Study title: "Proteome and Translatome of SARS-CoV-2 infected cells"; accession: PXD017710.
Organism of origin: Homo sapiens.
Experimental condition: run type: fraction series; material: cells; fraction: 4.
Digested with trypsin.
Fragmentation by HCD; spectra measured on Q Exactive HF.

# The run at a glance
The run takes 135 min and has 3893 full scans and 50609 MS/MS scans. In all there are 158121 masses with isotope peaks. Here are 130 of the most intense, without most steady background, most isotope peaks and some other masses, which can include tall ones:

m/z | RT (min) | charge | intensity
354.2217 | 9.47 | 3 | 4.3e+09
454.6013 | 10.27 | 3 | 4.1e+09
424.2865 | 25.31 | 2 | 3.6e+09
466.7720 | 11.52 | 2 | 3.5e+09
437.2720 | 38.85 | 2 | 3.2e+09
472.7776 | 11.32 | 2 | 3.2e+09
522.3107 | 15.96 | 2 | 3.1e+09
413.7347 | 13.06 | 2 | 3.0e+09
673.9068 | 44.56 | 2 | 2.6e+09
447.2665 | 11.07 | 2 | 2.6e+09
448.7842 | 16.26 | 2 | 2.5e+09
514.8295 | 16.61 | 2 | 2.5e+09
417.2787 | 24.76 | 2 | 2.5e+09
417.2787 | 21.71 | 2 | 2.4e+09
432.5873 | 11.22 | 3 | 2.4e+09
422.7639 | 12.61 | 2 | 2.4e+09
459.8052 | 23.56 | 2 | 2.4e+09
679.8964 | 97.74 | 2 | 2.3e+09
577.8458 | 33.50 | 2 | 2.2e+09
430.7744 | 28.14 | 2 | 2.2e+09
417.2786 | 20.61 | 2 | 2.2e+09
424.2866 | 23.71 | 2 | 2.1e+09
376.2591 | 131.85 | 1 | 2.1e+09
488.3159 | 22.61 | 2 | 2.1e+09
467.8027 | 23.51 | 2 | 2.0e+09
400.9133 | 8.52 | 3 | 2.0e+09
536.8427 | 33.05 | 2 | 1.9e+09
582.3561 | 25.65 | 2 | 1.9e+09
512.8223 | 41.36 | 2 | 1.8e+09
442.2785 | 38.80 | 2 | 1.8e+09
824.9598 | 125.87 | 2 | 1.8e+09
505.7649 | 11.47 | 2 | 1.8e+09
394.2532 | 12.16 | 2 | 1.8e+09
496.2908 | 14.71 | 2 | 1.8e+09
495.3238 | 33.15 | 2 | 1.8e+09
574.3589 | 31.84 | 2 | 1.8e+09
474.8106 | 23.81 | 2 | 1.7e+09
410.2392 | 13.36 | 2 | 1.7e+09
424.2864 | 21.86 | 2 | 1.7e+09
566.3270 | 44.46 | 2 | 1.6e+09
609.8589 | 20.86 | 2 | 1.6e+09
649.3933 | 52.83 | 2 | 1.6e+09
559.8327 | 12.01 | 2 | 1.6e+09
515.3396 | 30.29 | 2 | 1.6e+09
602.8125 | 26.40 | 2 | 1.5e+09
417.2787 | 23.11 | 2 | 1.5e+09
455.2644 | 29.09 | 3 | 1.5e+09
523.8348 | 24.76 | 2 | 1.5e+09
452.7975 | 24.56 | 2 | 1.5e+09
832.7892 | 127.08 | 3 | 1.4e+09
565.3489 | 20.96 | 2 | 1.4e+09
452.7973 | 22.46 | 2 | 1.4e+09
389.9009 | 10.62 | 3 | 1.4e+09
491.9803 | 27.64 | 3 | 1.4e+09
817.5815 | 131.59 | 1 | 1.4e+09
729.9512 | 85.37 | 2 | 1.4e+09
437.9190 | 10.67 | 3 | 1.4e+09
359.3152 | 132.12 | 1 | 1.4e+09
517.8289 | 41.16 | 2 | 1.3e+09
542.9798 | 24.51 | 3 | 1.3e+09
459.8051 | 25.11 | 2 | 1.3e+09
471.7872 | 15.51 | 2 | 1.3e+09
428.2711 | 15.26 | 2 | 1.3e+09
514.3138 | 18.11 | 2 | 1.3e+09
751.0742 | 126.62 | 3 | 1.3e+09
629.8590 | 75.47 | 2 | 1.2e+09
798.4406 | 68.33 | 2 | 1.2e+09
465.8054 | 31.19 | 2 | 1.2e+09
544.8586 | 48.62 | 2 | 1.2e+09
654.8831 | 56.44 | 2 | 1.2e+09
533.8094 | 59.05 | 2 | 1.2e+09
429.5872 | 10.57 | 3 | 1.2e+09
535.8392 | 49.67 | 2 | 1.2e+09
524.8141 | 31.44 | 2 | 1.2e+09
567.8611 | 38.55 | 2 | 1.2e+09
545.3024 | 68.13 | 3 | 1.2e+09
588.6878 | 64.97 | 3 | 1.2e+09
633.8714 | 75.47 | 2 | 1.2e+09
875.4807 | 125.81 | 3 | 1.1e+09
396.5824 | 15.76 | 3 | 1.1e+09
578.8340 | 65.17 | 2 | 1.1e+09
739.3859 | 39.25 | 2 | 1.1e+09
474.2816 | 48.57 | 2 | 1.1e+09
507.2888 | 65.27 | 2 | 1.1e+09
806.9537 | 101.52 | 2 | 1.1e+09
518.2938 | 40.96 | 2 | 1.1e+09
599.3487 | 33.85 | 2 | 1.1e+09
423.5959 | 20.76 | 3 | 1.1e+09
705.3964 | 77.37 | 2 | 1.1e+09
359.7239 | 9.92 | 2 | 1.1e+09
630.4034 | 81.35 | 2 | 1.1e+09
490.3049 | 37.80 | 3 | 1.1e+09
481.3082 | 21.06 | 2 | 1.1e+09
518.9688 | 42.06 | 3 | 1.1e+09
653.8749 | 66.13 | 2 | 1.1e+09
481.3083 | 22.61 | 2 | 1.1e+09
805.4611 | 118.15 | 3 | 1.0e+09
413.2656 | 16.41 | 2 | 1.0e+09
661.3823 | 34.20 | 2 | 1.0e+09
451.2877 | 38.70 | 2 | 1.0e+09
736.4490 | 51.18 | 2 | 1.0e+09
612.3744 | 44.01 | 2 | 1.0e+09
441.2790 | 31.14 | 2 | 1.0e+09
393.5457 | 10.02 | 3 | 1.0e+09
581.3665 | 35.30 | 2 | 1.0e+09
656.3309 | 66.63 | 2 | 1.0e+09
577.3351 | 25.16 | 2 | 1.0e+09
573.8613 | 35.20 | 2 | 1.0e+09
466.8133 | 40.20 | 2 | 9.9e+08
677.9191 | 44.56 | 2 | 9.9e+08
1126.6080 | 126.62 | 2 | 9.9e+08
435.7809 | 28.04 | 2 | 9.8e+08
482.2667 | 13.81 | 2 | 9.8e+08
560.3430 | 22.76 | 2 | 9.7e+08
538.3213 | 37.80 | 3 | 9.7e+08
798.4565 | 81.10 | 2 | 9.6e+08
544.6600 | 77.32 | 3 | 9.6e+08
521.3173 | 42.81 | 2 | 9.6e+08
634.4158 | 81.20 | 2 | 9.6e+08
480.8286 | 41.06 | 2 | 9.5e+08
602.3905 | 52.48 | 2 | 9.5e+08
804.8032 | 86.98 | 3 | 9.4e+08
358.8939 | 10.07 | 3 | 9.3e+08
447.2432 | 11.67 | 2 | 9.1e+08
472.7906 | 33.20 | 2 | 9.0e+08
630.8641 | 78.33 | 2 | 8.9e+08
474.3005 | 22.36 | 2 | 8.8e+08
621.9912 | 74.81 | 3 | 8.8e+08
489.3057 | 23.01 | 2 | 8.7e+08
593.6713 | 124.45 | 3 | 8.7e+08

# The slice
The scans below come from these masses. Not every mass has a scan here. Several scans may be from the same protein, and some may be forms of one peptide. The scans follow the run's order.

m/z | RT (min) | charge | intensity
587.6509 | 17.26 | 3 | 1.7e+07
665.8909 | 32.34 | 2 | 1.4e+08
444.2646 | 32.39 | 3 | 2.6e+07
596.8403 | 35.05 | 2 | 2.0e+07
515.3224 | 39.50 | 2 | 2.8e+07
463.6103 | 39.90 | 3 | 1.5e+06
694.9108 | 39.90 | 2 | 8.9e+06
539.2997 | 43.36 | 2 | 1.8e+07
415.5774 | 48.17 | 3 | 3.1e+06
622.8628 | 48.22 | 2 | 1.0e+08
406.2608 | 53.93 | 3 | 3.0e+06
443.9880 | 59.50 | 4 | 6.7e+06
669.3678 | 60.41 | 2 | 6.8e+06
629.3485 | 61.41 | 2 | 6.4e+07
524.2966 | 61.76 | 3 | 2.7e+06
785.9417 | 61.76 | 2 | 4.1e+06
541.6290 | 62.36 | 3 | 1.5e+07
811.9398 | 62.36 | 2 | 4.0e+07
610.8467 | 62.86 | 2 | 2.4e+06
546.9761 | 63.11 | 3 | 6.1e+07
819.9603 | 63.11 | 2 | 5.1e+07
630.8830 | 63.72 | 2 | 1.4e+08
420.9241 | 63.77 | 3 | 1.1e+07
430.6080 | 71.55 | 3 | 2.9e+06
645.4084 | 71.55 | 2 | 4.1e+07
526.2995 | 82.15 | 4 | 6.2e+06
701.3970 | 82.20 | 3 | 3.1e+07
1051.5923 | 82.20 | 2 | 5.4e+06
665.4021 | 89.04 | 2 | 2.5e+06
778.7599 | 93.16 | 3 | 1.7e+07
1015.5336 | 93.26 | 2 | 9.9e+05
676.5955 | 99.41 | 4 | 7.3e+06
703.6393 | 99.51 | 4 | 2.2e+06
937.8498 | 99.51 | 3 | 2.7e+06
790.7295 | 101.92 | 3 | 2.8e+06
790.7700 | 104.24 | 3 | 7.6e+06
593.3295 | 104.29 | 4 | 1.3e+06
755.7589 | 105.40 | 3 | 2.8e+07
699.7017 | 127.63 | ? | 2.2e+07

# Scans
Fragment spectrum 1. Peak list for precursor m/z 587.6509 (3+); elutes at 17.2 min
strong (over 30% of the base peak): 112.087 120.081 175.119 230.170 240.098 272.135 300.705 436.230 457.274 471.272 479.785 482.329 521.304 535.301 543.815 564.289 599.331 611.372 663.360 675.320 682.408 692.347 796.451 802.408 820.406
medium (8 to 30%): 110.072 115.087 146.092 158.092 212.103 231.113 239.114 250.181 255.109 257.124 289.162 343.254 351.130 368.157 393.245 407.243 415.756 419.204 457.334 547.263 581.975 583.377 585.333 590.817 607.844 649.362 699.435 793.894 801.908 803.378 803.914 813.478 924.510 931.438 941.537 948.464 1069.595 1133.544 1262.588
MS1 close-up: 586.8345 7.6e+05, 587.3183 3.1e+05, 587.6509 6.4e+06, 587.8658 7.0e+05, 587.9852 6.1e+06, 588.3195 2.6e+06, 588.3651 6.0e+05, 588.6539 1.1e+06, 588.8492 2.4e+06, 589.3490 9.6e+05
Potential peptides:
* [+229.1629]-LREANQQQQFNR	99%
Identified fragments:
112.087	immonium R-NH3
120.081	immonium F
158.092	y1-NH3+
175.119	y1+
230.170	intact tag
250.181	b2++
257.124	internal-QQ
272.135	y2-NH3+
289.162	y2+
343.254	b1+
407.243	b5++
419.204	y3-NH3+
436.230	y3+
471.272	b6++
482.329	b2-NH3+
535.301	b7++
547.263	y4-NH3+
564.289	y4+
581.975	precursor-NH3+++
590.817	b8-NH3++
599.331	b8++
611.372	b3-NH3+
663.360	b9++
675.320	y5-NH3+
682.408	b4-NH3+
692.347	y5+
699.435	b4+
796.451	b5-NH3+
803.378	y6-NH3+
813.478	b5+
820.406	y6+
924.510	b6-NH3+
931.438	y7-NH3+
941.537	b6+
948.464	y7+
1069.595	b7+
1133.544	y9+
1262.588	y10+

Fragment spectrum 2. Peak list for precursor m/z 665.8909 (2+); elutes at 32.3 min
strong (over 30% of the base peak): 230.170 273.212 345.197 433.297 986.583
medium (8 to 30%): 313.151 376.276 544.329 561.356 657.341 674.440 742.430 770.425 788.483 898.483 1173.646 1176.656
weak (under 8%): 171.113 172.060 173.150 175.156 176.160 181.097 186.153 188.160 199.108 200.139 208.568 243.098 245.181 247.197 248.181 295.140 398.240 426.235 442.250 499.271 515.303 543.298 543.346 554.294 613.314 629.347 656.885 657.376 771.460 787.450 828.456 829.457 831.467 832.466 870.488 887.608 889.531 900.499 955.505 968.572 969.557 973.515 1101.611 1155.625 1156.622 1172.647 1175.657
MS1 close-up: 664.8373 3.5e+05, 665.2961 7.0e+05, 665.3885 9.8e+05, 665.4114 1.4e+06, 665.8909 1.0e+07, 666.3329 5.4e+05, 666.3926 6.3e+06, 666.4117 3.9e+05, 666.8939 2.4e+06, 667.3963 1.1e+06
Potential peptides:
* [+229.1629]-DPTNLQGK[+229.1629]	95%
Identified fragments:
171.113	internal-PT-CO
181.097	internal-PT-H2O
199.108	internal-PT
230.170	intact tag
295.140	internal-PTN-H2O
313.151	internal-PTN
345.197	b1+
376.276	y1+
426.235	internal-PTNL
433.297	y2+
442.250	b2+
515.303	a3+
543.298	b3+
543.346	y3-H2O+
544.329	y3-NH3+
554.294	internal-PTNLQ
561.356	y3+
629.347	a4+
656.885	precursor-H2O++
657.341	b4+
657.376	precursor-NH3++
674.440	y4+
742.430	a5+
770.425	b5+
771.460	y5-NH3+
788.483	y5+
870.488	a6+
889.531	y6+
898.483	b6+
955.505	b7+
968.572	y7-H2O+
969.557	y7-NH3+
986.583	y7+

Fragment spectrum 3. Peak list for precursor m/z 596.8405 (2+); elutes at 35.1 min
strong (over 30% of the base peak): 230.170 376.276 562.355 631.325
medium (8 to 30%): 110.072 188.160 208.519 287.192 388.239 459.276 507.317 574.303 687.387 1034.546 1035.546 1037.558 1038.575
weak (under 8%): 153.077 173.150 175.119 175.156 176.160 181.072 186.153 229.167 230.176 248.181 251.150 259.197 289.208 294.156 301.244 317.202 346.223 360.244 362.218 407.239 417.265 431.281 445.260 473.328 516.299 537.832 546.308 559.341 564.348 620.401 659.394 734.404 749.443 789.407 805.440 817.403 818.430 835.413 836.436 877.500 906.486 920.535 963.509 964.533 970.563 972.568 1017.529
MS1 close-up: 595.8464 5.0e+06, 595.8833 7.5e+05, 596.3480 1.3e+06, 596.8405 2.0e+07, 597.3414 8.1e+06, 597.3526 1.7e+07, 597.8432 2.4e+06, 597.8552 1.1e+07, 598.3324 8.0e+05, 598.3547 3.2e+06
Potential peptides:
* [+229.1629]-GTAGDWK[+229.1629]	99%
Identified fragments:
230.170	intact tag
259.197	a1+
287.192	b1+
360.244	a2+
376.276	y1+
388.239	b2+
431.281	a3+
459.276	b3+
516.299	b4+
562.355	y2+
631.325	b5+
734.404	y4+
789.407	a6+
805.440	y5+
817.403	b6+
906.486	y6+

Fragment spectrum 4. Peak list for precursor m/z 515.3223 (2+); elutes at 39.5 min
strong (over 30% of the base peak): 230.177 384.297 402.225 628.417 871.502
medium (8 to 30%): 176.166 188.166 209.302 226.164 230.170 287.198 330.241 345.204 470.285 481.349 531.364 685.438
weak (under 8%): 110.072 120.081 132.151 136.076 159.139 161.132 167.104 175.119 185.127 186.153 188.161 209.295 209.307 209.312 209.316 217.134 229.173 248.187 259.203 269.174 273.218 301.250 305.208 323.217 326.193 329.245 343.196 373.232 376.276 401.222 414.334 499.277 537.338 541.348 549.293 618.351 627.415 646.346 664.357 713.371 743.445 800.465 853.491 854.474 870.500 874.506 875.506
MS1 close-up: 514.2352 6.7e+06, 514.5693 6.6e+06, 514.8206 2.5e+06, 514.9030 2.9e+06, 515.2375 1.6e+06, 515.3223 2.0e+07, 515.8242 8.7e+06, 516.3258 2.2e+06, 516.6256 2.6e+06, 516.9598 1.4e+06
Potential peptides: no peptide assigned

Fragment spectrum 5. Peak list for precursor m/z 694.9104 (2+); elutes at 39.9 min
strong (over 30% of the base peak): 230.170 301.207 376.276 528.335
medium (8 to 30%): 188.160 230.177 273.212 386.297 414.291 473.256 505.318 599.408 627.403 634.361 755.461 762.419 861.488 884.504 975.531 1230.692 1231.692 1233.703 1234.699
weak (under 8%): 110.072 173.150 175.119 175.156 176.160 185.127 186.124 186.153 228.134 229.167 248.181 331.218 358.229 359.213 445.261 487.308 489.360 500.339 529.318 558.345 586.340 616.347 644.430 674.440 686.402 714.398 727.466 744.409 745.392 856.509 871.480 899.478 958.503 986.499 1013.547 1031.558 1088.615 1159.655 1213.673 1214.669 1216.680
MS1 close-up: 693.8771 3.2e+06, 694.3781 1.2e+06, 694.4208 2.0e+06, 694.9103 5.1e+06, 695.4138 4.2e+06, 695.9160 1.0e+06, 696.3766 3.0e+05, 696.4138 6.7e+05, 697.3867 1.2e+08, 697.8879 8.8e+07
Potential peptides:
* [+229.1629]-AINVQEEK[+229.1629]	99%
Identified fragments:
228.134	internal-IN
230.170	intact tag
273.212	a1+
301.207	b1+
376.276	y1+
386.297	a2+
414.291	b2+
487.308	y2-H2O+
500.339	a3+
505.318	y2+
528.335	b3+
599.408	a4+
616.347	y3-H2O+
627.403	b4+
634.361	y3+
686.402	precursor-NH3++
727.466	a5+
744.409	y4-H2O+
745.392	y4-NH3+
755.461	b5+
762.419	y4+
856.509	a6+
861.488	y5+
884.504	b6+
958.503	y6-NH3+
975.531	y6+
1013.547	b7+
1088.615	y7+

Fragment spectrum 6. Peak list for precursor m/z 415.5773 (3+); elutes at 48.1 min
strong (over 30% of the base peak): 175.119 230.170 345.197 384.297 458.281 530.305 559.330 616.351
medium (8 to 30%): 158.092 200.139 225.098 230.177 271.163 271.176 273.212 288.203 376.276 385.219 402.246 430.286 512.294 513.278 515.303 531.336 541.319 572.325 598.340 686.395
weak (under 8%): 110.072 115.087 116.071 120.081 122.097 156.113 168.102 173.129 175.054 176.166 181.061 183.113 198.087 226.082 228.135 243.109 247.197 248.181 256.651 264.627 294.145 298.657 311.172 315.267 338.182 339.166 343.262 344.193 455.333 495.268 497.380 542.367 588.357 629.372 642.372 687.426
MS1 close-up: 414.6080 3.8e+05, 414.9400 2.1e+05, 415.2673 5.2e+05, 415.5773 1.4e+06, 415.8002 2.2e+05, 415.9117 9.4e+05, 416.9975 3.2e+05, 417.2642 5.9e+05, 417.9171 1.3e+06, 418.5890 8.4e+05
Potential peptides:
* [+229.1629]-DLTGVQNLR	99%
Identified fragments:
158.092	y1-NH3+
175.119	y1+
200.139	internal-VQ-CO
228.135	internal-VQ
230.170	intact tag
243.109	internal-QN
271.176	y2-NH3+
288.203	y2+
345.197	b1+
385.219	y3-NH3+
402.246	y3+
430.286	a2+
458.281	b2+
512.294	y4-H2O+
513.278	y4-NH3+
530.305	y4+
531.336	a3+
541.319	b3-H2O+
559.330	b3+
588.357	a4+
598.340	b4-H2O+
616.351	b4+
629.372	y5+
686.395	y6+

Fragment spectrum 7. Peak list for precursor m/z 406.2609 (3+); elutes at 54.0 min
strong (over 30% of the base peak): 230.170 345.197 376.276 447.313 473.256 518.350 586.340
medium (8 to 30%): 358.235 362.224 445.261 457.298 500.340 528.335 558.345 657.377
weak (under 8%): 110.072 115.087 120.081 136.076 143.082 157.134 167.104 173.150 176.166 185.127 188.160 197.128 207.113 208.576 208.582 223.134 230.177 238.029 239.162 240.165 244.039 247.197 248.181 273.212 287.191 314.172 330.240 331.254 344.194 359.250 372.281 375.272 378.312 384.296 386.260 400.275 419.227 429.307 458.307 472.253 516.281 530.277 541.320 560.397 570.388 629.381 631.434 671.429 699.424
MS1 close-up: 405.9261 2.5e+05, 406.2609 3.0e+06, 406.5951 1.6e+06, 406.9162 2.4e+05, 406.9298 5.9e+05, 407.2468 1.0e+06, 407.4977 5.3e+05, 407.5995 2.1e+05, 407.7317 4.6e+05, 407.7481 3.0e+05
Potential peptides:
* [+229.1629]-DQLLAAK[+229.1629]	99%
Identified fragments:
115.087	internal-AA-CO
143.082	internal-AA
157.134	internal-LA-CO
185.127	internal-LA
230.170	intact tag
345.197	b1+
359.250	y1-NH3+
376.276	y1+
445.261	a2+
447.313	y2+
473.256	b2+
500.340	y3-H2O+
518.350	y3+
558.345	a3+
586.340	b3+
631.434	y4+
671.429	a4+
699.424	b4+

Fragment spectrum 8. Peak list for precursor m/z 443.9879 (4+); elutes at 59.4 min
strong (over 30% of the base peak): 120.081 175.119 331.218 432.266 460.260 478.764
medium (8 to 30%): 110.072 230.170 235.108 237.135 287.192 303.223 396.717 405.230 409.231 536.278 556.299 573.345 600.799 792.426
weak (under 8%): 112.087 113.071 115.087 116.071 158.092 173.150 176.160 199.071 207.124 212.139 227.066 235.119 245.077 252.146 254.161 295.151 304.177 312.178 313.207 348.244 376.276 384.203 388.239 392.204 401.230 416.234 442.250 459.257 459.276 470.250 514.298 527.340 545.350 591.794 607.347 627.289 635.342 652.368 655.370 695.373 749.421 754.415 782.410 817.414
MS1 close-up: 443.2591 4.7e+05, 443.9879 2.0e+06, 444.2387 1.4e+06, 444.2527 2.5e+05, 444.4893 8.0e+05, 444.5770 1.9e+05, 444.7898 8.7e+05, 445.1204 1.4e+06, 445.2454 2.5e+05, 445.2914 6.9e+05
Potential peptides:
* [+229.1629]-TEIEDFPRFPHR	99%
Identified fragments:
110.072	immonium H
112.087	immonium R-NH3
120.081	immonium F
158.092	y1-NH3+
175.119	y1+
207.124	internal-PH-CO
227.066	internal-ED-H2O
230.170	intact tag
235.119	internal-PH
245.077	internal-ED
254.161	internal-PR
295.151	y2-NH3+
303.223	a1+
304.177	internal-RF
312.178	y2+
331.218	b1+
392.204	y3-NH3+
396.717	y6-NH3++
401.230	internal-FPR
405.230	y6++
409.231	y3+
432.266	a2+
442.250	b2-H2O+
460.260	b2+
470.250	y7-NH3++
478.764	y7++
536.278	y8++
545.350	a3+
556.299	y4+
573.345	b3+
591.794	y9-H2O++
600.799	y9++
635.342	internal-PRFPH
695.373	y5-NH3+
792.426	y6-NH3+
817.414	b5+

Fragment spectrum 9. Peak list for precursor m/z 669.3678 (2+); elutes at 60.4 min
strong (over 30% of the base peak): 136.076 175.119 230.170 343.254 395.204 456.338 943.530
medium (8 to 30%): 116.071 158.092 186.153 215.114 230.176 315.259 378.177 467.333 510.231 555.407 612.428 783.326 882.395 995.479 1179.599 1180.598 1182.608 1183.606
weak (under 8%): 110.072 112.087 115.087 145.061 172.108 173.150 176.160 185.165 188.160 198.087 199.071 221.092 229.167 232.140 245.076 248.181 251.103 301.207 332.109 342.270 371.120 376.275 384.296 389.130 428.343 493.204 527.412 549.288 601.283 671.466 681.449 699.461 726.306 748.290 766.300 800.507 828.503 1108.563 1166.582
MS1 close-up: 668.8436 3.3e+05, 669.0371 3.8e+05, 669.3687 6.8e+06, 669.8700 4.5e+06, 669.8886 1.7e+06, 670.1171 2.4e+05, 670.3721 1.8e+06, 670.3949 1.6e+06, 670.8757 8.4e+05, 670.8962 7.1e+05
Potential peptides:
* [+229.1629]-LLVGSEDYGR	99%
Identified fragments:
112.087	immonium R-NH3
136.076	immonium Y
145.061	internal-GS
158.092	y1-NH3+
175.119	y1+
215.114	y2-NH3+
221.092	internal-YG
230.170	intact tag
232.140	y2+
245.076	internal-ED
315.259	a1+
332.109	internal-SED
343.254	b1+
378.177	y3-NH3+
389.130	internal-GSED
395.204	y3+
428.343	a2+
456.338	b2+
493.204	y4-NH3+
510.231	y4+
527.412	a3+
555.407	b3+
612.428	b4+
671.466	a5+
681.449	b5-H2O+
699.461	b5+
726.306	y6+
766.300	y7-NH3+
783.326	y7+
800.507	a6+
828.503	b6+
882.395	y8+
943.530	b7+
995.479	y9+

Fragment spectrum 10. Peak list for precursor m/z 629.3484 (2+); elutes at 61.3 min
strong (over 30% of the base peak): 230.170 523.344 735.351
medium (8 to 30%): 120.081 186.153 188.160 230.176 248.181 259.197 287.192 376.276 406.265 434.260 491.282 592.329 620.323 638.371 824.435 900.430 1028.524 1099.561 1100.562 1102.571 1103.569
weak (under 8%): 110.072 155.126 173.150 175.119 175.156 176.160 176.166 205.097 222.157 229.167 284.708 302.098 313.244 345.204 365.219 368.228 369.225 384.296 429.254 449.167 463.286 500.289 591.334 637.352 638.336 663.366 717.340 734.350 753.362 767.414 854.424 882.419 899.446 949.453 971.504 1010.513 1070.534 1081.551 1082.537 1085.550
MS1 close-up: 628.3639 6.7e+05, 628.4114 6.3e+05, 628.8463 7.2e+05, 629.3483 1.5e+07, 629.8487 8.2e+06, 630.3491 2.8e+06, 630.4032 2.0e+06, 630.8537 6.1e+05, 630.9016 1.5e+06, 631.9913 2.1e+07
Potential peptides:
* [+229.1629]-GFGEDFK[+229.1629]	99%
Identified fragments:
120.081	immonium F
205.097	internal-FG
230.170	intact tag
259.197	a1+
287.192	b1+
302.098	internal-GED
376.276	y1+
406.265	a2+
434.260	b2+
449.167	internal-FGED
463.286	a3+
491.282	b3+
523.344	y2+
592.329	a4+
620.323	b4+
638.371	y3+
717.340	b5-H2O+
735.351	b5+
767.414	y4+
824.435	y5+
854.424	a6+
882.419	b6+
971.504	y6+

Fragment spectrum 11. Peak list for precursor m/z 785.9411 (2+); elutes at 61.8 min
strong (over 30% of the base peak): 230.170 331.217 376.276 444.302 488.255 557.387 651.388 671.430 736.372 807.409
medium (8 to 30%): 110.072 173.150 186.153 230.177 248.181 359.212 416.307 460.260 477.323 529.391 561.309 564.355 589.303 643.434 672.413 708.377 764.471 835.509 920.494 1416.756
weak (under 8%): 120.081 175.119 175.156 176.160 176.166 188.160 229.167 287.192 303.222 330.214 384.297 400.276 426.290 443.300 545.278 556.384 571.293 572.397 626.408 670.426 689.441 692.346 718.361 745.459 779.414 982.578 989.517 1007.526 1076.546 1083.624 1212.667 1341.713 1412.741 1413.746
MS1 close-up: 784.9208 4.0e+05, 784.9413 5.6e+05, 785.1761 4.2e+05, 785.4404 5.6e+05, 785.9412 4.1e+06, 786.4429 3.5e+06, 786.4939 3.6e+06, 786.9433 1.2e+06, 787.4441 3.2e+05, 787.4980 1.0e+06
Potential peptides:
* [+229.1629]-EETFALSSTK[+229.1629]	99%
Identified fragments:
120.081	immonium F
230.170	intact tag
331.217	a1+
359.212	b1+
376.276	y1+
460.260	a2+
477.323	y2+
488.255	b2+
561.309	a3+
564.355	y3+
571.293	b3-H2O+
589.303	b3+
651.388	y4+
708.377	a4+
718.361	b4-H2O+
736.372	b4+
764.471	y5+
779.414	a5+
807.409	b5+
835.509	y6+
920.494	b6+
982.578	y7+
989.517	b7-H2O+
1007.526	b7+
1076.546	b8-H2O+
1083.624	y8+
1212.667	y9+

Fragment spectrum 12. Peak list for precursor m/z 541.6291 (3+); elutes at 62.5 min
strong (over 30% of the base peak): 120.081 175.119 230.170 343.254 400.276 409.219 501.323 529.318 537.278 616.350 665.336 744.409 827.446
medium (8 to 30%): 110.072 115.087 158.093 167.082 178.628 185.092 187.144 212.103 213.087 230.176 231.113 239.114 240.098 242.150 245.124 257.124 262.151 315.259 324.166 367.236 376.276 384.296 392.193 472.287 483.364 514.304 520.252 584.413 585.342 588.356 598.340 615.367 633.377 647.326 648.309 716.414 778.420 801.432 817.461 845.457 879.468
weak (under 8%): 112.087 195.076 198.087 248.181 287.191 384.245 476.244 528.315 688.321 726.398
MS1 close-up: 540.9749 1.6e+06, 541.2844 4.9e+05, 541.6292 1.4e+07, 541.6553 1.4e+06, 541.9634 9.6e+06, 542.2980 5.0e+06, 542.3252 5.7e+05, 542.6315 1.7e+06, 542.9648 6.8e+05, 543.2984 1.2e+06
Potential peptides:
* [+229.1629]-LGESQTLQQFSR	99%
Identified fragments:
112.087	immonium R-NH3
120.081	immonium F
158.093	y1-NH3+
175.119	y1+
230.170	intact tag
242.150	internal-LQ
245.124	y2-NH3+
257.124	internal-QQ
262.151	y2+
315.259	a1+
324.166	y5-H2O++
343.254	b1+
392.193	y3-NH3+
400.276	b2+
409.219	y3+
501.323	a3+
520.252	y4-NH3+
529.318	b3+
537.278	y4+
588.356	a4+
598.340	b4-H2O+
616.350	b4+
647.326	y5-H2O+
648.309	y5-NH3+
665.336	y5+
716.414	a5+
726.398	b5-H2O+
744.409	b5+
778.420	y6+
817.461	a6+
827.446	b6-H2O+
845.457	b6+
879.468	y7+

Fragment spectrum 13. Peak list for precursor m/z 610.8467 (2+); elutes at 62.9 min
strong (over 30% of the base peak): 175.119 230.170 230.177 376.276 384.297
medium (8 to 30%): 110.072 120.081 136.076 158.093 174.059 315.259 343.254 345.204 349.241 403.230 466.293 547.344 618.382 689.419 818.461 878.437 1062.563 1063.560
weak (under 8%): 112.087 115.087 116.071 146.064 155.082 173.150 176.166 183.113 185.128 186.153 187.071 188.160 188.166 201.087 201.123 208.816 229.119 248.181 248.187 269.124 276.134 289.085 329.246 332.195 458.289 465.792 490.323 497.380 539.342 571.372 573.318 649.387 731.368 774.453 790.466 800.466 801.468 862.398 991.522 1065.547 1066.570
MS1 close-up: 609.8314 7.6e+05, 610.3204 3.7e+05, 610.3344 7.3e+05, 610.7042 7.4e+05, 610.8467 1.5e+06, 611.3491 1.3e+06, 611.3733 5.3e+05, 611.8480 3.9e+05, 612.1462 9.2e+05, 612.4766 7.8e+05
Potential peptides:
* [+229.1629]-LFGAAEVQ[+0.9840]R	98%
Identified fragments:
112.087	immonium R-NH3
120.081	immonium F
158.093	y1-NH3+
175.119	y1+
230.170	intact tag
276.134	internal-FGA
315.259	a1+
343.254	b1+
403.230	y3+
490.323	b2+
547.344	b3+
618.382	b4+
689.419	b5+
731.368	y7+
790.466	a6+
818.461	b6+
878.437	y8+

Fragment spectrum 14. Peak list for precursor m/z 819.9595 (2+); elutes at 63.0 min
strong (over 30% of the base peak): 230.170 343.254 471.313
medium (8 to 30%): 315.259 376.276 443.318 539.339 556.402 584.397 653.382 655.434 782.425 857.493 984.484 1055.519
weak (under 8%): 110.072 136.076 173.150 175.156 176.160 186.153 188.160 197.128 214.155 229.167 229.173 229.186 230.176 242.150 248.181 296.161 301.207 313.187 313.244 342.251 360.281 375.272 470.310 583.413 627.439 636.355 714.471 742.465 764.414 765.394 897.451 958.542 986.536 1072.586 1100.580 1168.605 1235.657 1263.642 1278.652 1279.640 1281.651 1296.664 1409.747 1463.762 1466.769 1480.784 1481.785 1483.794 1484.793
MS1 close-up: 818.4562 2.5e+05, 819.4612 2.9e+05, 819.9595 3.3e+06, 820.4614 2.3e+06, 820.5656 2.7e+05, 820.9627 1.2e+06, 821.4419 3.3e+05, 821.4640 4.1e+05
Potential peptides:
* [+229.1629]-LQIASDENYK[+229.1629]	99%
Identified fragments:
136.076	immonium Y
214.155	internal-QI-CO
230.170	intact tag
242.150	internal-QI
313.187	internal-QIA
315.259	a1+
343.254	b1+
376.276	y1+
443.318	a2+
471.313	b2+
539.339	y2+
556.402	a3+
584.397	b3+
627.439	a4+
636.355	y3-NH3+
653.382	y3+
655.434	b4+
714.471	a5+
742.465	b5+
764.414	y4-H2O+
765.394	y4-NH3+
782.425	y4+
857.493	b6+
897.451	y5+
958.542	a7+
984.484	y6+
986.536	b7+
1055.519	y7+
1072.586	a8+
1100.580	b8+
1168.605	y8+
1263.642	b9+
1278.652	y9-H2O+
1279.640	y9-NH3+
1296.664	y9+

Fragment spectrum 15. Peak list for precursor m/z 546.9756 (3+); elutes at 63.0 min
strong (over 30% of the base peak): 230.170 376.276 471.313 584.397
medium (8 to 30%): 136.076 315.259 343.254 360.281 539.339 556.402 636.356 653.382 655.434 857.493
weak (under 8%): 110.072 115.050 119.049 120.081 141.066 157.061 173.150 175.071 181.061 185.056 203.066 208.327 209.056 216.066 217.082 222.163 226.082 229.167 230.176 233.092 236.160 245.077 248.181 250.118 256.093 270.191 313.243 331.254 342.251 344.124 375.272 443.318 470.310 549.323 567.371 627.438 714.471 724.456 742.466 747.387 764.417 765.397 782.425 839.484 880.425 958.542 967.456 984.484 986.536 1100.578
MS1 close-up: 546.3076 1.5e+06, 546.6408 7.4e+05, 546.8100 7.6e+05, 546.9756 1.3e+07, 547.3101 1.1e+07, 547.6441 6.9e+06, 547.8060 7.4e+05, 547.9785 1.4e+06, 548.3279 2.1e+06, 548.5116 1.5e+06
The same neutral mass as scan 14, in a different charge state and at about the same time. The peaks in common include scan 14's b6+, b7+, b8+, y1+, y2+, y3+, y4+ and y6+.
Potential peptides:
* [+229.1629]-LQIASDENYK[+229.1629]	99%
Identified fragments:
136.076	immonium Y
175.071	internal-SD-CO
185.056	internal-SD-H2O
203.066	internal-SD
217.082	internal-DE-CO
230.170	intact tag
245.077	internal-DE
315.259	a1+
343.254	b1+
376.276	y1+
443.318	a2+
471.313	b2+
539.339	y2+
556.402	a3+
567.371	b3-NH3+
584.397	b3+
627.438	a4+
636.356	y3-NH3+
653.382	y3+
655.434	b4+
714.471	a5+
724.456	b5-H2O+
742.466	b5+
764.417	y4-H2O+
765.397	y4-NH3+
782.425	y4+
839.484	b6-H2O+
857.493	b6+
880.425	y5-NH3+
958.542	a7+
967.456	y6-NH3+
984.484	y6+
986.536	b7+
1100.578	b8+

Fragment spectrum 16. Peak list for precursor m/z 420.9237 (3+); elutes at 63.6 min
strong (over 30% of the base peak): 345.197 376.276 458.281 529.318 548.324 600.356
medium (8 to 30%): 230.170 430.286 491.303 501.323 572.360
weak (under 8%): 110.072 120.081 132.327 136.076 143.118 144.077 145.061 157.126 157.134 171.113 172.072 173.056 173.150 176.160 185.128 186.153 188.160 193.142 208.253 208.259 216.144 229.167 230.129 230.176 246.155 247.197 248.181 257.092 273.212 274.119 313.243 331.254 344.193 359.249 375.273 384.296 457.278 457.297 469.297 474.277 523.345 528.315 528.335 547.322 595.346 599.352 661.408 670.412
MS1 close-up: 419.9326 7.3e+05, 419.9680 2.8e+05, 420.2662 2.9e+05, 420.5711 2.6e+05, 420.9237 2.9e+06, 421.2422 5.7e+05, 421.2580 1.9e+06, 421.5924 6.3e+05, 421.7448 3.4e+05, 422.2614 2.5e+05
Potential peptides:
* [+229.1629]-DLAALGDK[+229.1629]	99%
Identified fragments:
143.118	internal-LG-CO
145.061	internal-GD-CO
157.134	internal-LA-CO
171.113	internal-LG
173.056	internal-GD
185.128	internal-LA
230.170	intact tag
246.155	y2++
345.197	b1+
359.249	y1-NH3+
376.276	y1+
430.286	a2+
458.281	b2+
474.277	y2-NH3+
491.303	y2+
501.323	a3+
529.318	b3+
548.324	y3+
572.360	a4+
600.356	b4+
661.408	y4+

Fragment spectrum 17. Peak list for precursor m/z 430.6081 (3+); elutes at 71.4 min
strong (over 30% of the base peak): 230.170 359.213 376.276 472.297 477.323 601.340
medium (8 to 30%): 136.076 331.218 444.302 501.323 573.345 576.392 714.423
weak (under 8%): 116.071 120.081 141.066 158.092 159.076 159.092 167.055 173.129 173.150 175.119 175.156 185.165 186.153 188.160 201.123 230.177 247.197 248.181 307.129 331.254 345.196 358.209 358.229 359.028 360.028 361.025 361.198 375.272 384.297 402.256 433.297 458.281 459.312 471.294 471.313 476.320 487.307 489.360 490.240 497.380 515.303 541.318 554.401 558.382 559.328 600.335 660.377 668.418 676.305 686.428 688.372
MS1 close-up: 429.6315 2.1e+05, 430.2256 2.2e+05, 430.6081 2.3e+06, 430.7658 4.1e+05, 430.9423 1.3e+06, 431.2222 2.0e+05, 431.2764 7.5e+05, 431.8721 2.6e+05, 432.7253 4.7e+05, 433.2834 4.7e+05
Potential peptides:
* [+229.1629]-ELELVTK[+229.1629]	95%
Identified fragments:
173.129	internal-VT-CO
201.123	internal-VT
230.170	intact tag
331.218	a1+
359.213	b1+
376.276	y1+
444.302	a2+
459.312	y2-H2O+
472.297	b2+
477.323	y2+
558.382	y3-H2O+
573.345	a3+
576.392	y3+
601.340	b3+
686.428	a4+
714.423	b4+

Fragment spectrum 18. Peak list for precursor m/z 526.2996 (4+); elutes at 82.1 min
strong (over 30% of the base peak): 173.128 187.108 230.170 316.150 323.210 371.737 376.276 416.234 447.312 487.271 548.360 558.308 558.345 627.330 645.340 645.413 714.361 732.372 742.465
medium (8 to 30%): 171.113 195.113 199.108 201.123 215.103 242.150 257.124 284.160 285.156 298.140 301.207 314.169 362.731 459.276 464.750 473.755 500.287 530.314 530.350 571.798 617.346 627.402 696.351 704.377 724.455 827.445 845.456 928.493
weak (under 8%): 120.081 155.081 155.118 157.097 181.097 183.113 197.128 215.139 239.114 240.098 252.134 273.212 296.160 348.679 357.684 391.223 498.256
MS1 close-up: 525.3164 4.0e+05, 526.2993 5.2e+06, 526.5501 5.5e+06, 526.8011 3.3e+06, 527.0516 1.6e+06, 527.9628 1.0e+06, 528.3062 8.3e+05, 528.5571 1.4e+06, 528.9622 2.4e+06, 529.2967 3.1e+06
Potential peptides:
* [+229.1629]-ADAASSLTVDVTPPTAK[+229.1629]	99%
Identified fragments:
171.113	internal-TP-CO
173.128	internal-SL-CO
181.097	internal-TP-H2O
183.113	internal-SL-H2O
187.108	internal-VD-CO
195.113	internal-PP
197.128	internal-LT-H2O
199.108	internal-TP
201.123	internal-SL
215.103	internal-VD
215.139	internal-LT
230.170	intact tag
273.212	a1+
296.160	internal-TPP
298.140	internal-TVD-H2O
301.207	b1+
314.169	internal-VDV
316.150	internal-TVD
323.210	y4++
362.731	y5-H2O++
371.737	y5++
376.276	y1+
416.234	b2+
447.312	y2+
459.276	a3+
487.271	b3+
530.314	a4+
530.350	y3-H2O+
548.360	y3+
558.308	b4+
617.346	a5+
627.330	b5-H2O+
627.402	y4-H2O+
645.340	b5+
645.413	y4+
704.377	a6+
714.361	b6-H2O+
724.455	y5-H2O+
732.372	b6+
742.465	y5+
827.445	b7-H2O+
845.456	b7+
928.493	b8-H2O+

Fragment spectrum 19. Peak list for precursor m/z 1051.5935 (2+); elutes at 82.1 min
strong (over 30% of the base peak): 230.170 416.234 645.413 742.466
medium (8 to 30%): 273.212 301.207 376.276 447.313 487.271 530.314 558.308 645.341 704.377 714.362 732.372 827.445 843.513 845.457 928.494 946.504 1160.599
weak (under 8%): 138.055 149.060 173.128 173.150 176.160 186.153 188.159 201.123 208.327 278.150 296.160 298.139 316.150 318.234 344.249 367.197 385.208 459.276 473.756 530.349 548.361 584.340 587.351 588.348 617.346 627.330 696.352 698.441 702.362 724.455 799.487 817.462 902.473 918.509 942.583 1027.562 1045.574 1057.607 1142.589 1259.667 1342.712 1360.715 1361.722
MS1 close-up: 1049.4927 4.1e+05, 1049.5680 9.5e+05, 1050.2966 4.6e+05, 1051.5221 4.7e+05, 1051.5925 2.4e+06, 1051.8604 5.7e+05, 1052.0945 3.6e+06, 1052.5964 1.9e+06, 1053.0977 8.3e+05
The same neutral mass as scan 18, in a different charge state and at about the same time. Recurring here: scan 18's b5+, b6+, b7+, y1+, y2+, y3+, y4+ and y5+.
Potential peptides:
* [+229.1629]-ADAASSLTVDVTPPTAK[+229.1629]	99%
Identified fragments:
173.128	internal-SL-CO
201.123	internal-SL
230.170	intact tag
273.212	a1+
278.150	internal-TPP-H2O
296.160	internal-TPP
298.139	internal-TVD-H2O
301.207	b1+
316.150	internal-TVD
367.197	internal-PPTA
376.276	y1+
416.234	b2+
447.313	y2+
459.276	a3+
487.271	b3+
530.314	a4+
530.349	y3-H2O+
548.361	y3+
558.308	b4+
617.346	a5+
627.330	b5-H2O+
645.341	b5+
645.413	y4+
704.377	a6+
714.362	b6-H2O+
724.455	y5-H2O+
732.372	b6+
742.466	y5+
817.462	a7+
827.445	b7-H2O+
843.513	y6+
845.457	b7+
918.509	a8+
928.494	b8-H2O+
942.583	y7+
946.504	b8+
1027.562	b9-H2O+
1045.574	b9+
1057.607	y8+
1142.589	b10-H2O+
1160.599	b10+
1259.667	b11+
1342.712	b12-H2O+
1360.715	b12+
1361.722	b12+ 13C

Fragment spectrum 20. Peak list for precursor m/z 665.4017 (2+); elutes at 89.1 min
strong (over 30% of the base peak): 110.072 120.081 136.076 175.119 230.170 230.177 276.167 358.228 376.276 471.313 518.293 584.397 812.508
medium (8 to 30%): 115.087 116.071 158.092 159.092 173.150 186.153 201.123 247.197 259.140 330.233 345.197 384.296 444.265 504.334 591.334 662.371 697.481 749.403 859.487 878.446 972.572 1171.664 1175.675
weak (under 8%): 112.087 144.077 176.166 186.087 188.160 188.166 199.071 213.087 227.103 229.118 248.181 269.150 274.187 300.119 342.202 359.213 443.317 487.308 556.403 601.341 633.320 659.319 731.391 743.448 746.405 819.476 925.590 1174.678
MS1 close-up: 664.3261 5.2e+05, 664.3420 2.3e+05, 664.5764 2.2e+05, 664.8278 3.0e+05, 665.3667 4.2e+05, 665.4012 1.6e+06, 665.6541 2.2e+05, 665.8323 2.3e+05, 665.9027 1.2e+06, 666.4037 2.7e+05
Potential peptides:
* [+229.1629]-QLIIDLETR	99%
Identified fragments:
112.087	immonium R-NH3
158.092	y1-NH3+
175.119	y1+
201.123	internal-ID-CO
229.118	internal-ID
230.170	intact tag
259.140	y2-NH3+
276.167	y2+
330.233	a1+
342.202	internal-IID
358.228	b1+
443.317	a2+
471.313	b2+
518.293	y4+
556.403	a3+
584.397	b3+
633.320	y5+
697.481	b4+
746.405	y6+
812.508	b5+
859.487	y7+
925.590	b6+
972.572	y8+

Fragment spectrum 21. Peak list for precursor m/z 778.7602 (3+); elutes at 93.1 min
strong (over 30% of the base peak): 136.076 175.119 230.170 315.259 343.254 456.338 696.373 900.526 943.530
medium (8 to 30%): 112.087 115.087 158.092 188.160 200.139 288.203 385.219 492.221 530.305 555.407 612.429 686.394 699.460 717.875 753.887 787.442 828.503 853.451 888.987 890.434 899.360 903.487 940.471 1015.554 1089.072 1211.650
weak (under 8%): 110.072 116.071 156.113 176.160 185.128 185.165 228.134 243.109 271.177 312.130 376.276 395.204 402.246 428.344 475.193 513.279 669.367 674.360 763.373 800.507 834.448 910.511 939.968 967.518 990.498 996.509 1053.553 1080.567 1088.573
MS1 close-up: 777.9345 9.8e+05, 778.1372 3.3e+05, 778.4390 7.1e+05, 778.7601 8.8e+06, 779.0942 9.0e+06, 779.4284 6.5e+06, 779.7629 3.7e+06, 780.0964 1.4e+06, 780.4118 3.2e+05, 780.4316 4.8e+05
Relative to scan 9, the neutral mass is about 996.54 Da heavier. The peaks in common include that scan's b1+, b2+, b3+, b4+, b5+, b6+, b7+ and y1+.
Potential peptides:
* [+229.1629]-LLVGSEDYGRDLTGVQNLR	99%
Identified fragments:
112.087	immonium R-NH3
136.076	immonium Y
158.092	y1-NH3+
175.119	y1+
200.139	internal-VQ-CO
228.134	internal-VQ
230.170	intact tag
243.109	internal-QN
271.177	y2-NH3+
288.203	y2+
315.259	a1+
343.254	b1+
385.219	y3-NH3+
402.246	y3+
428.344	a2+
456.338	b2+
492.221	internal-DYGR
513.279	y4-NH3+
530.305	y4+
555.407	b3+
612.429	b4+
669.367	y6-NH3+
686.394	y6+
696.373	y12++
699.460	b5+
717.875	b11++
753.887	y13++
787.442	y7+
800.507	a6+
828.503	b6+
853.451	b14++
890.434	y16++
900.526	y8+
939.968	y17++
940.471	y17++ 13C
943.530	b7+
996.509	y18++
1015.554	y9+
1088.573	b8-H2O+
1211.650	y11-NH3+

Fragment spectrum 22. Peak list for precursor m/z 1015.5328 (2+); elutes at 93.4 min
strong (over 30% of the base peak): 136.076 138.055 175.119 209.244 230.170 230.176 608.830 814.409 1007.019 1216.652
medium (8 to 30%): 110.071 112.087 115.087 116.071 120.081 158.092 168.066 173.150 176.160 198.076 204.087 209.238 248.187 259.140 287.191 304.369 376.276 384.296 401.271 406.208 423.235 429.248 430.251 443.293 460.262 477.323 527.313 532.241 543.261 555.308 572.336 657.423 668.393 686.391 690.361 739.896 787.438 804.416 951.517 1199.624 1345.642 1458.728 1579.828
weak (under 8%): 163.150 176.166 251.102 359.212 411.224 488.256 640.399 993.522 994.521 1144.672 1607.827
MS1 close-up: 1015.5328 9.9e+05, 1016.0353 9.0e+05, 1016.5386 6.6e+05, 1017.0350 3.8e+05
Potential peptides:
* [+229.1629]-GRELPTAFDYVEFTR	99%
Identified fragments:
112.087	immonium R-NH3
120.081	immonium F
136.076	immonium Y
158.092	y1-NH3+
175.119	y1+
230.170	intact tag
259.140	y2-NH3+
287.191	b1+
406.208	y3-NH3+
423.235	y3+
443.293	b2+
532.241	internal-PTAFD
555.308	b3-NH3+
572.336	b3+
608.830	b9++
668.393	b4-NH3+
690.361	b10++
739.896	b11++
804.416	b12++
814.409	y6+
1007.019	precursor-NH3++
1199.624	b9-NH3+
1216.652	b9+
1345.642	y11+
1458.728	y12+
1579.828	a12+
1607.827	b12+

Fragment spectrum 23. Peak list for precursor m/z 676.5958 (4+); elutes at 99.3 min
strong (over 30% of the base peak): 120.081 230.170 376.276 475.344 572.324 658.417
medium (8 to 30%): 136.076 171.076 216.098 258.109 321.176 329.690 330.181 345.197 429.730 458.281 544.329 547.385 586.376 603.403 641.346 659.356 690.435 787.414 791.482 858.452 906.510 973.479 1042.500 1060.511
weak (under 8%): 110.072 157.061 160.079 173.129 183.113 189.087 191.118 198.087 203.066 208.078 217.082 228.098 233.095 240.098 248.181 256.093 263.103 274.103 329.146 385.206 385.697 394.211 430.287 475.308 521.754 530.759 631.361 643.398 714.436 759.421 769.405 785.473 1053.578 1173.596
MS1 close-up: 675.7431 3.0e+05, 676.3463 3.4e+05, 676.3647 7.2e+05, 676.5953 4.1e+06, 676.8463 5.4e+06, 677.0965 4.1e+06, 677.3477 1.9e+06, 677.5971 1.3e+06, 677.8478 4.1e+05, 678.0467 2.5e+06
Potential peptides:
* [+229.1629]-DLNSQADSLMTSSAFDTSQVK[+229.1629]	99%
Identified fragments:
120.081	immonium F
171.076	internal-TS-H2O
189.087	internal-TS
198.087	internal-SQ-H2O
203.066	internal-DS
216.098	internal-SQ
217.082	internal-DT
230.170	intact tag
233.095	internal-MT
256.093	internal-ADS-H2O
263.103	internal-FD
274.103	internal-ADS
345.197	b1+
376.276	y1+
430.287	a2+
458.281	b2+
475.344	y2+
544.329	a3+
572.324	b3+
586.376	y3-NH3+
603.403	y3+
631.361	a4+
641.346	b4-H2O+
659.356	b4+
690.435	y4+
759.421	a5+
769.405	b5-H2O+
787.414	b5+
791.482	y5+
858.452	b6+
906.510	y6+
973.479	b7+
1042.500	b8-H2O+
1053.578	y7+
1060.511	b8+
1173.596	b9+

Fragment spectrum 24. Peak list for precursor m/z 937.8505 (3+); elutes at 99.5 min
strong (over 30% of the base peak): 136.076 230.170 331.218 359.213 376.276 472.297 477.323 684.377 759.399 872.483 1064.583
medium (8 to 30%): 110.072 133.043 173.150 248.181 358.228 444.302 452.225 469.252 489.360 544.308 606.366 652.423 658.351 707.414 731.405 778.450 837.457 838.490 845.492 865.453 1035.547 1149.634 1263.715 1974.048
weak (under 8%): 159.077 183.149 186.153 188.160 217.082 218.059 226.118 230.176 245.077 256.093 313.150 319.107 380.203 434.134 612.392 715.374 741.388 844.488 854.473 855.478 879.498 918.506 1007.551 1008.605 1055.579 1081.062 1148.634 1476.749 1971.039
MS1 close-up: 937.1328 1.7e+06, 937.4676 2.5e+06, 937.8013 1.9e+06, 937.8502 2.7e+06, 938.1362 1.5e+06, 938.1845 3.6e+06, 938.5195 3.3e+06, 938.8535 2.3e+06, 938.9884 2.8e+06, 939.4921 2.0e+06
Potential peptides:
* [+229.1629]-ELPDPSQRPLGEPSAGLGEYLK[+229.1629]	90%
Identified fragments:
136.076	immonium Y
159.077	internal-SA
230.170	intact tag
313.150	internal-PSQ
331.218	a1+
359.213	b1+
376.276	y1+
444.302	a2+
469.252	internal-PSQR
472.297	b2+
489.360	y2+
652.423	y3+
684.377	b4+
838.490	y5+
1007.551	y17-NH3++
1055.579	y18-H2O++
1064.583	y18++
1149.634	y9-NH3+
1263.715	y10+
1974.048	b17+

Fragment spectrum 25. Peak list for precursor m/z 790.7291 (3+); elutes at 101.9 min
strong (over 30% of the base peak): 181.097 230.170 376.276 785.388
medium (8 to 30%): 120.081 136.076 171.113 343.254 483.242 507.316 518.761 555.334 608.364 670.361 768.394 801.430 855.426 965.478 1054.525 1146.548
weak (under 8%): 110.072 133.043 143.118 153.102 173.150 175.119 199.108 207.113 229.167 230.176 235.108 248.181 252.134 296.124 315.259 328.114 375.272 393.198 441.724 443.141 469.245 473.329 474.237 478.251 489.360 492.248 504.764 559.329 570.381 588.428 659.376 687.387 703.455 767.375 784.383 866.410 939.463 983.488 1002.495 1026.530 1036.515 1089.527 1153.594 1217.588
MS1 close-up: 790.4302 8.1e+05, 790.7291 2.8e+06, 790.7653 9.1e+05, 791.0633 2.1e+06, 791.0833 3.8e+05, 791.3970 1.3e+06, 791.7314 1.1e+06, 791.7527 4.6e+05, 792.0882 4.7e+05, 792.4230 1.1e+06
Potential peptides:
* [+229.1629]-LPDDDPTAVAGSFSC[+57.0215]TMK[+229.1629]	99%
Identified fragments:
120.081	immonium F
133.043	immonium C(cam)
143.118	internal-AV-CO
171.113	internal-AV
181.097	internal-PT-H2O
199.108	internal-PT
207.113	internal-SF-CO
230.170	intact tag
235.108	internal-SF
315.259	a1+
328.114	internal-PDD
343.254	b1+
376.276	y1+
443.141	internal-PDDD
507.316	y2+
555.334	b3+
608.364	y3+
670.361	b4+
767.375	b5-H2O+
768.394	y4+
785.388	b5+
855.426	y5+
965.478	b7-H2O+
983.488	b7+
1002.495	y6+
1026.530	a8+
1036.515	b8-H2O+
1054.525	b8+
1089.527	y7+
1146.548	y8+
1153.594	b9+
1217.588	y9+

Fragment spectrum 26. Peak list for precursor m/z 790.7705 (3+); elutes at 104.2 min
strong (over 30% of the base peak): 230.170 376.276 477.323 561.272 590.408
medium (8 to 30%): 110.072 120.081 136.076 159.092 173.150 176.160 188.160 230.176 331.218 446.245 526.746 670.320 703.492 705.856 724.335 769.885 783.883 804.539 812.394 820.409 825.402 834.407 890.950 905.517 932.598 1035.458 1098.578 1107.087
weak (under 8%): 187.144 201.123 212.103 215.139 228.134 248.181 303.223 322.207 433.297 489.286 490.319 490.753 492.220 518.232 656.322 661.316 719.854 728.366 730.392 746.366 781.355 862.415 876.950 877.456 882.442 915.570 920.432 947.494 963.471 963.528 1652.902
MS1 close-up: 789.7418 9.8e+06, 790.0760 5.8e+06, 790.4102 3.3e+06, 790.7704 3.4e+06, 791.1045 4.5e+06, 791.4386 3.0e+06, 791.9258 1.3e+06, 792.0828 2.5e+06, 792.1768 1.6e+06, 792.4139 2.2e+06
Potential peptides:
* [+229.1629]-TDDYGRDLSSVQTLLTK[+229.1629]	99%
Identified fragments:
136.076	immonium Y
187.144	internal-TL-CO
201.123	internal-LS
215.139	internal-TL
228.134	internal-VQ
230.170	intact tag
303.223	a1+
331.218	b1+
376.276	y1+
446.245	b2+
477.323	y2+
492.220	internal-DYGR
518.232	b7-NH3++
526.746	b7++
561.272	b3+
590.408	y3+
661.316	b10-H2O++
670.320	b10++
703.492	y4+
719.854	b11++
724.335	b4+
781.355	b5+
783.883	b12++
804.539	y5+
825.402	b13-H2O++
834.407	b13++
882.442	b14-NH3++
890.950	b14++
905.517	y14++
915.570	y6-NH3+
920.432	b6-NH3+
932.598	y6+
947.494	b15++
1035.458	b7-NH3+

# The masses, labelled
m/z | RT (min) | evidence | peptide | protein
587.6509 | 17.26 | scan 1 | [+229.1629]-LREANQQQQFNR | SPTAN1
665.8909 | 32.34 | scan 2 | [+229.1629]-DPTNLQGK[+229.1629] | SPTAN1 (or a close relative)
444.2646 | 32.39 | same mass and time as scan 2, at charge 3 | [+229.1629]-DPTNLQGK[+229.1629] | SPTAN1 (or a close relative)
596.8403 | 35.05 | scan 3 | [+229.1629]-GTAGDWK[+229.1629] | SULT1B1
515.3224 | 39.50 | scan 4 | unknown | -
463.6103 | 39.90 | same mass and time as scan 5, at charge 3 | [+229.1629]-AINVQEEK[+229.1629] | SPTAN1
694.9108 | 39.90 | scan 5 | [+229.1629]-AINVQEEK[+229.1629] | SPTAN1
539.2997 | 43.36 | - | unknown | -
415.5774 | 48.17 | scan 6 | [+229.1629]-DLTGVQNLR | SPTAN1
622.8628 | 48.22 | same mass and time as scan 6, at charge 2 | [+229.1629]-DLTGVQNLR | SPTAN1
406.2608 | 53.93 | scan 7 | [+229.1629]-DQLLAAK[+229.1629] | SPTAN1
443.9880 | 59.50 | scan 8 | [+229.1629]-TEIEDFPRFPHR | HEXA
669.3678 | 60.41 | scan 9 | [+229.1629]-LLVGSEDYGR | SPTAN1
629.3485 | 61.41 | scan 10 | [+229.1629]-GFGEDFK[+229.1629] | HEXA
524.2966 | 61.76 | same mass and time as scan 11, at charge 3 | [+229.1629]-EETFALSSTK[+229.1629] | COPG2
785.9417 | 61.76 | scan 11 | [+229.1629]-EETFALSSTK[+229.1629] | COPG2
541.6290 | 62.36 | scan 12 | [+229.1629]-LGESQTLQQFSR | SPTAN1
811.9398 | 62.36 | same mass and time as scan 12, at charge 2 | [+229.1629]-LGESQTLQQFSR | SPTAN1
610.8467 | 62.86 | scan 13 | [+229.1629]-LFGAAEVQ[+0.9840]R | SPTAN1
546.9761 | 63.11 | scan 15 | [+229.1629]-LQIASDENYK[+229.1629] | SPTAN1
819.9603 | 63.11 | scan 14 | [+229.1629]-LQIASDENYK[+229.1629] | SPTAN1
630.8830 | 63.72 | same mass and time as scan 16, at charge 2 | [+229.1629]-DLAALGDK[+229.1629] | SPTAN1
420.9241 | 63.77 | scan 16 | [+229.1629]-DLAALGDK[+229.1629] | SPTAN1
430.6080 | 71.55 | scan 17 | [+229.1629]-ELELVTK[+229.1629] | HEXA
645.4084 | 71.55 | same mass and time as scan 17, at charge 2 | [+229.1629]-ELELVTK[+229.1629] | HEXA
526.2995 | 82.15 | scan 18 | [+229.1629]-ADAASSLTVDVTPPTAK[+229.1629] | GORASP2
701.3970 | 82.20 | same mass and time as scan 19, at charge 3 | [+229.1629]-ADAASSLTVDVTPPTAK[+229.1629] | GORASP2
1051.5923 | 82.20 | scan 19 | [+229.1629]-ADAASSLTVDVTPPTAK[+229.1629] | GORASP2
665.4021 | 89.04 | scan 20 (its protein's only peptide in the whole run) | [+229.1629]-QLIIDLETR | CASP9 (rests on one peptide)
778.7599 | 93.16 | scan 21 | [+229.1629]-LLVGSEDYGRDLTGVQNLR | SPTAN1
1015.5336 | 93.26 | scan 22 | [+229.1629]-GRELPTAFDYVEFTR | SPTAN1
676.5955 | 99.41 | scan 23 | [+229.1629]-DLNSQADSLMTSSAFDTSQVK[+229.1629] | SPTAN1
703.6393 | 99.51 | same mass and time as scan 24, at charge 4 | [+229.1629]-ELPDPSQRPLGEPSAGLGEYLK[+229.1629] | CBX8
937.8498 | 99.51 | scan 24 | [+229.1629]-ELPDPSQRPLGEPSAGLGEYLK[+229.1629] | CBX8
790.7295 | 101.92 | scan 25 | [+229.1629]-LPDDDPTAVAGSFSC[+57.0215]TMK[+229.1629] | COPG2
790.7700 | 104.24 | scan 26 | [+229.1629]-TDDYGRDLSSVQTLLTK[+229.1629] | SPTAN1
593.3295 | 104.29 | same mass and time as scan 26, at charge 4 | [+229.1629]-TDDYGRDLSSVQTLLTK[+229.1629] | SPTAN1
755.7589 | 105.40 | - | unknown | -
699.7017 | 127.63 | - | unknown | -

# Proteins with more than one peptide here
- Scans 1, 2, 5, 6, 7, 9, 12, 13, 14, 15, 16, 21, 22, 23 and 26: 14 peptides of Spectrin alpha chain, non-erythrocytic 1 (SPTAN1, Q13813). These scans cover residues 64-81, 251-259, 674-685, 1281-1288, 1493-1500, 1547-1558, 1716-1736, 1785-1803, 2001-2017, 2041-2047 and 2453-2467 of its 2472 residues. 1 of the peptides could also come from a close relative.
- Scans 8, 10 and 17: 3 peptides of Beta-hexosaminidase subunit alpha (HEXA, P06865). These scans cover residues 159-170, 343-349 and 403-409 of its 529 residues.
- Scans 11 and 25: 2 peptides of Coatomer subunit gamma-2 (COPG2, Q9UBF2). These scans cover residues 709-726 and 783-792 of its 871 residues.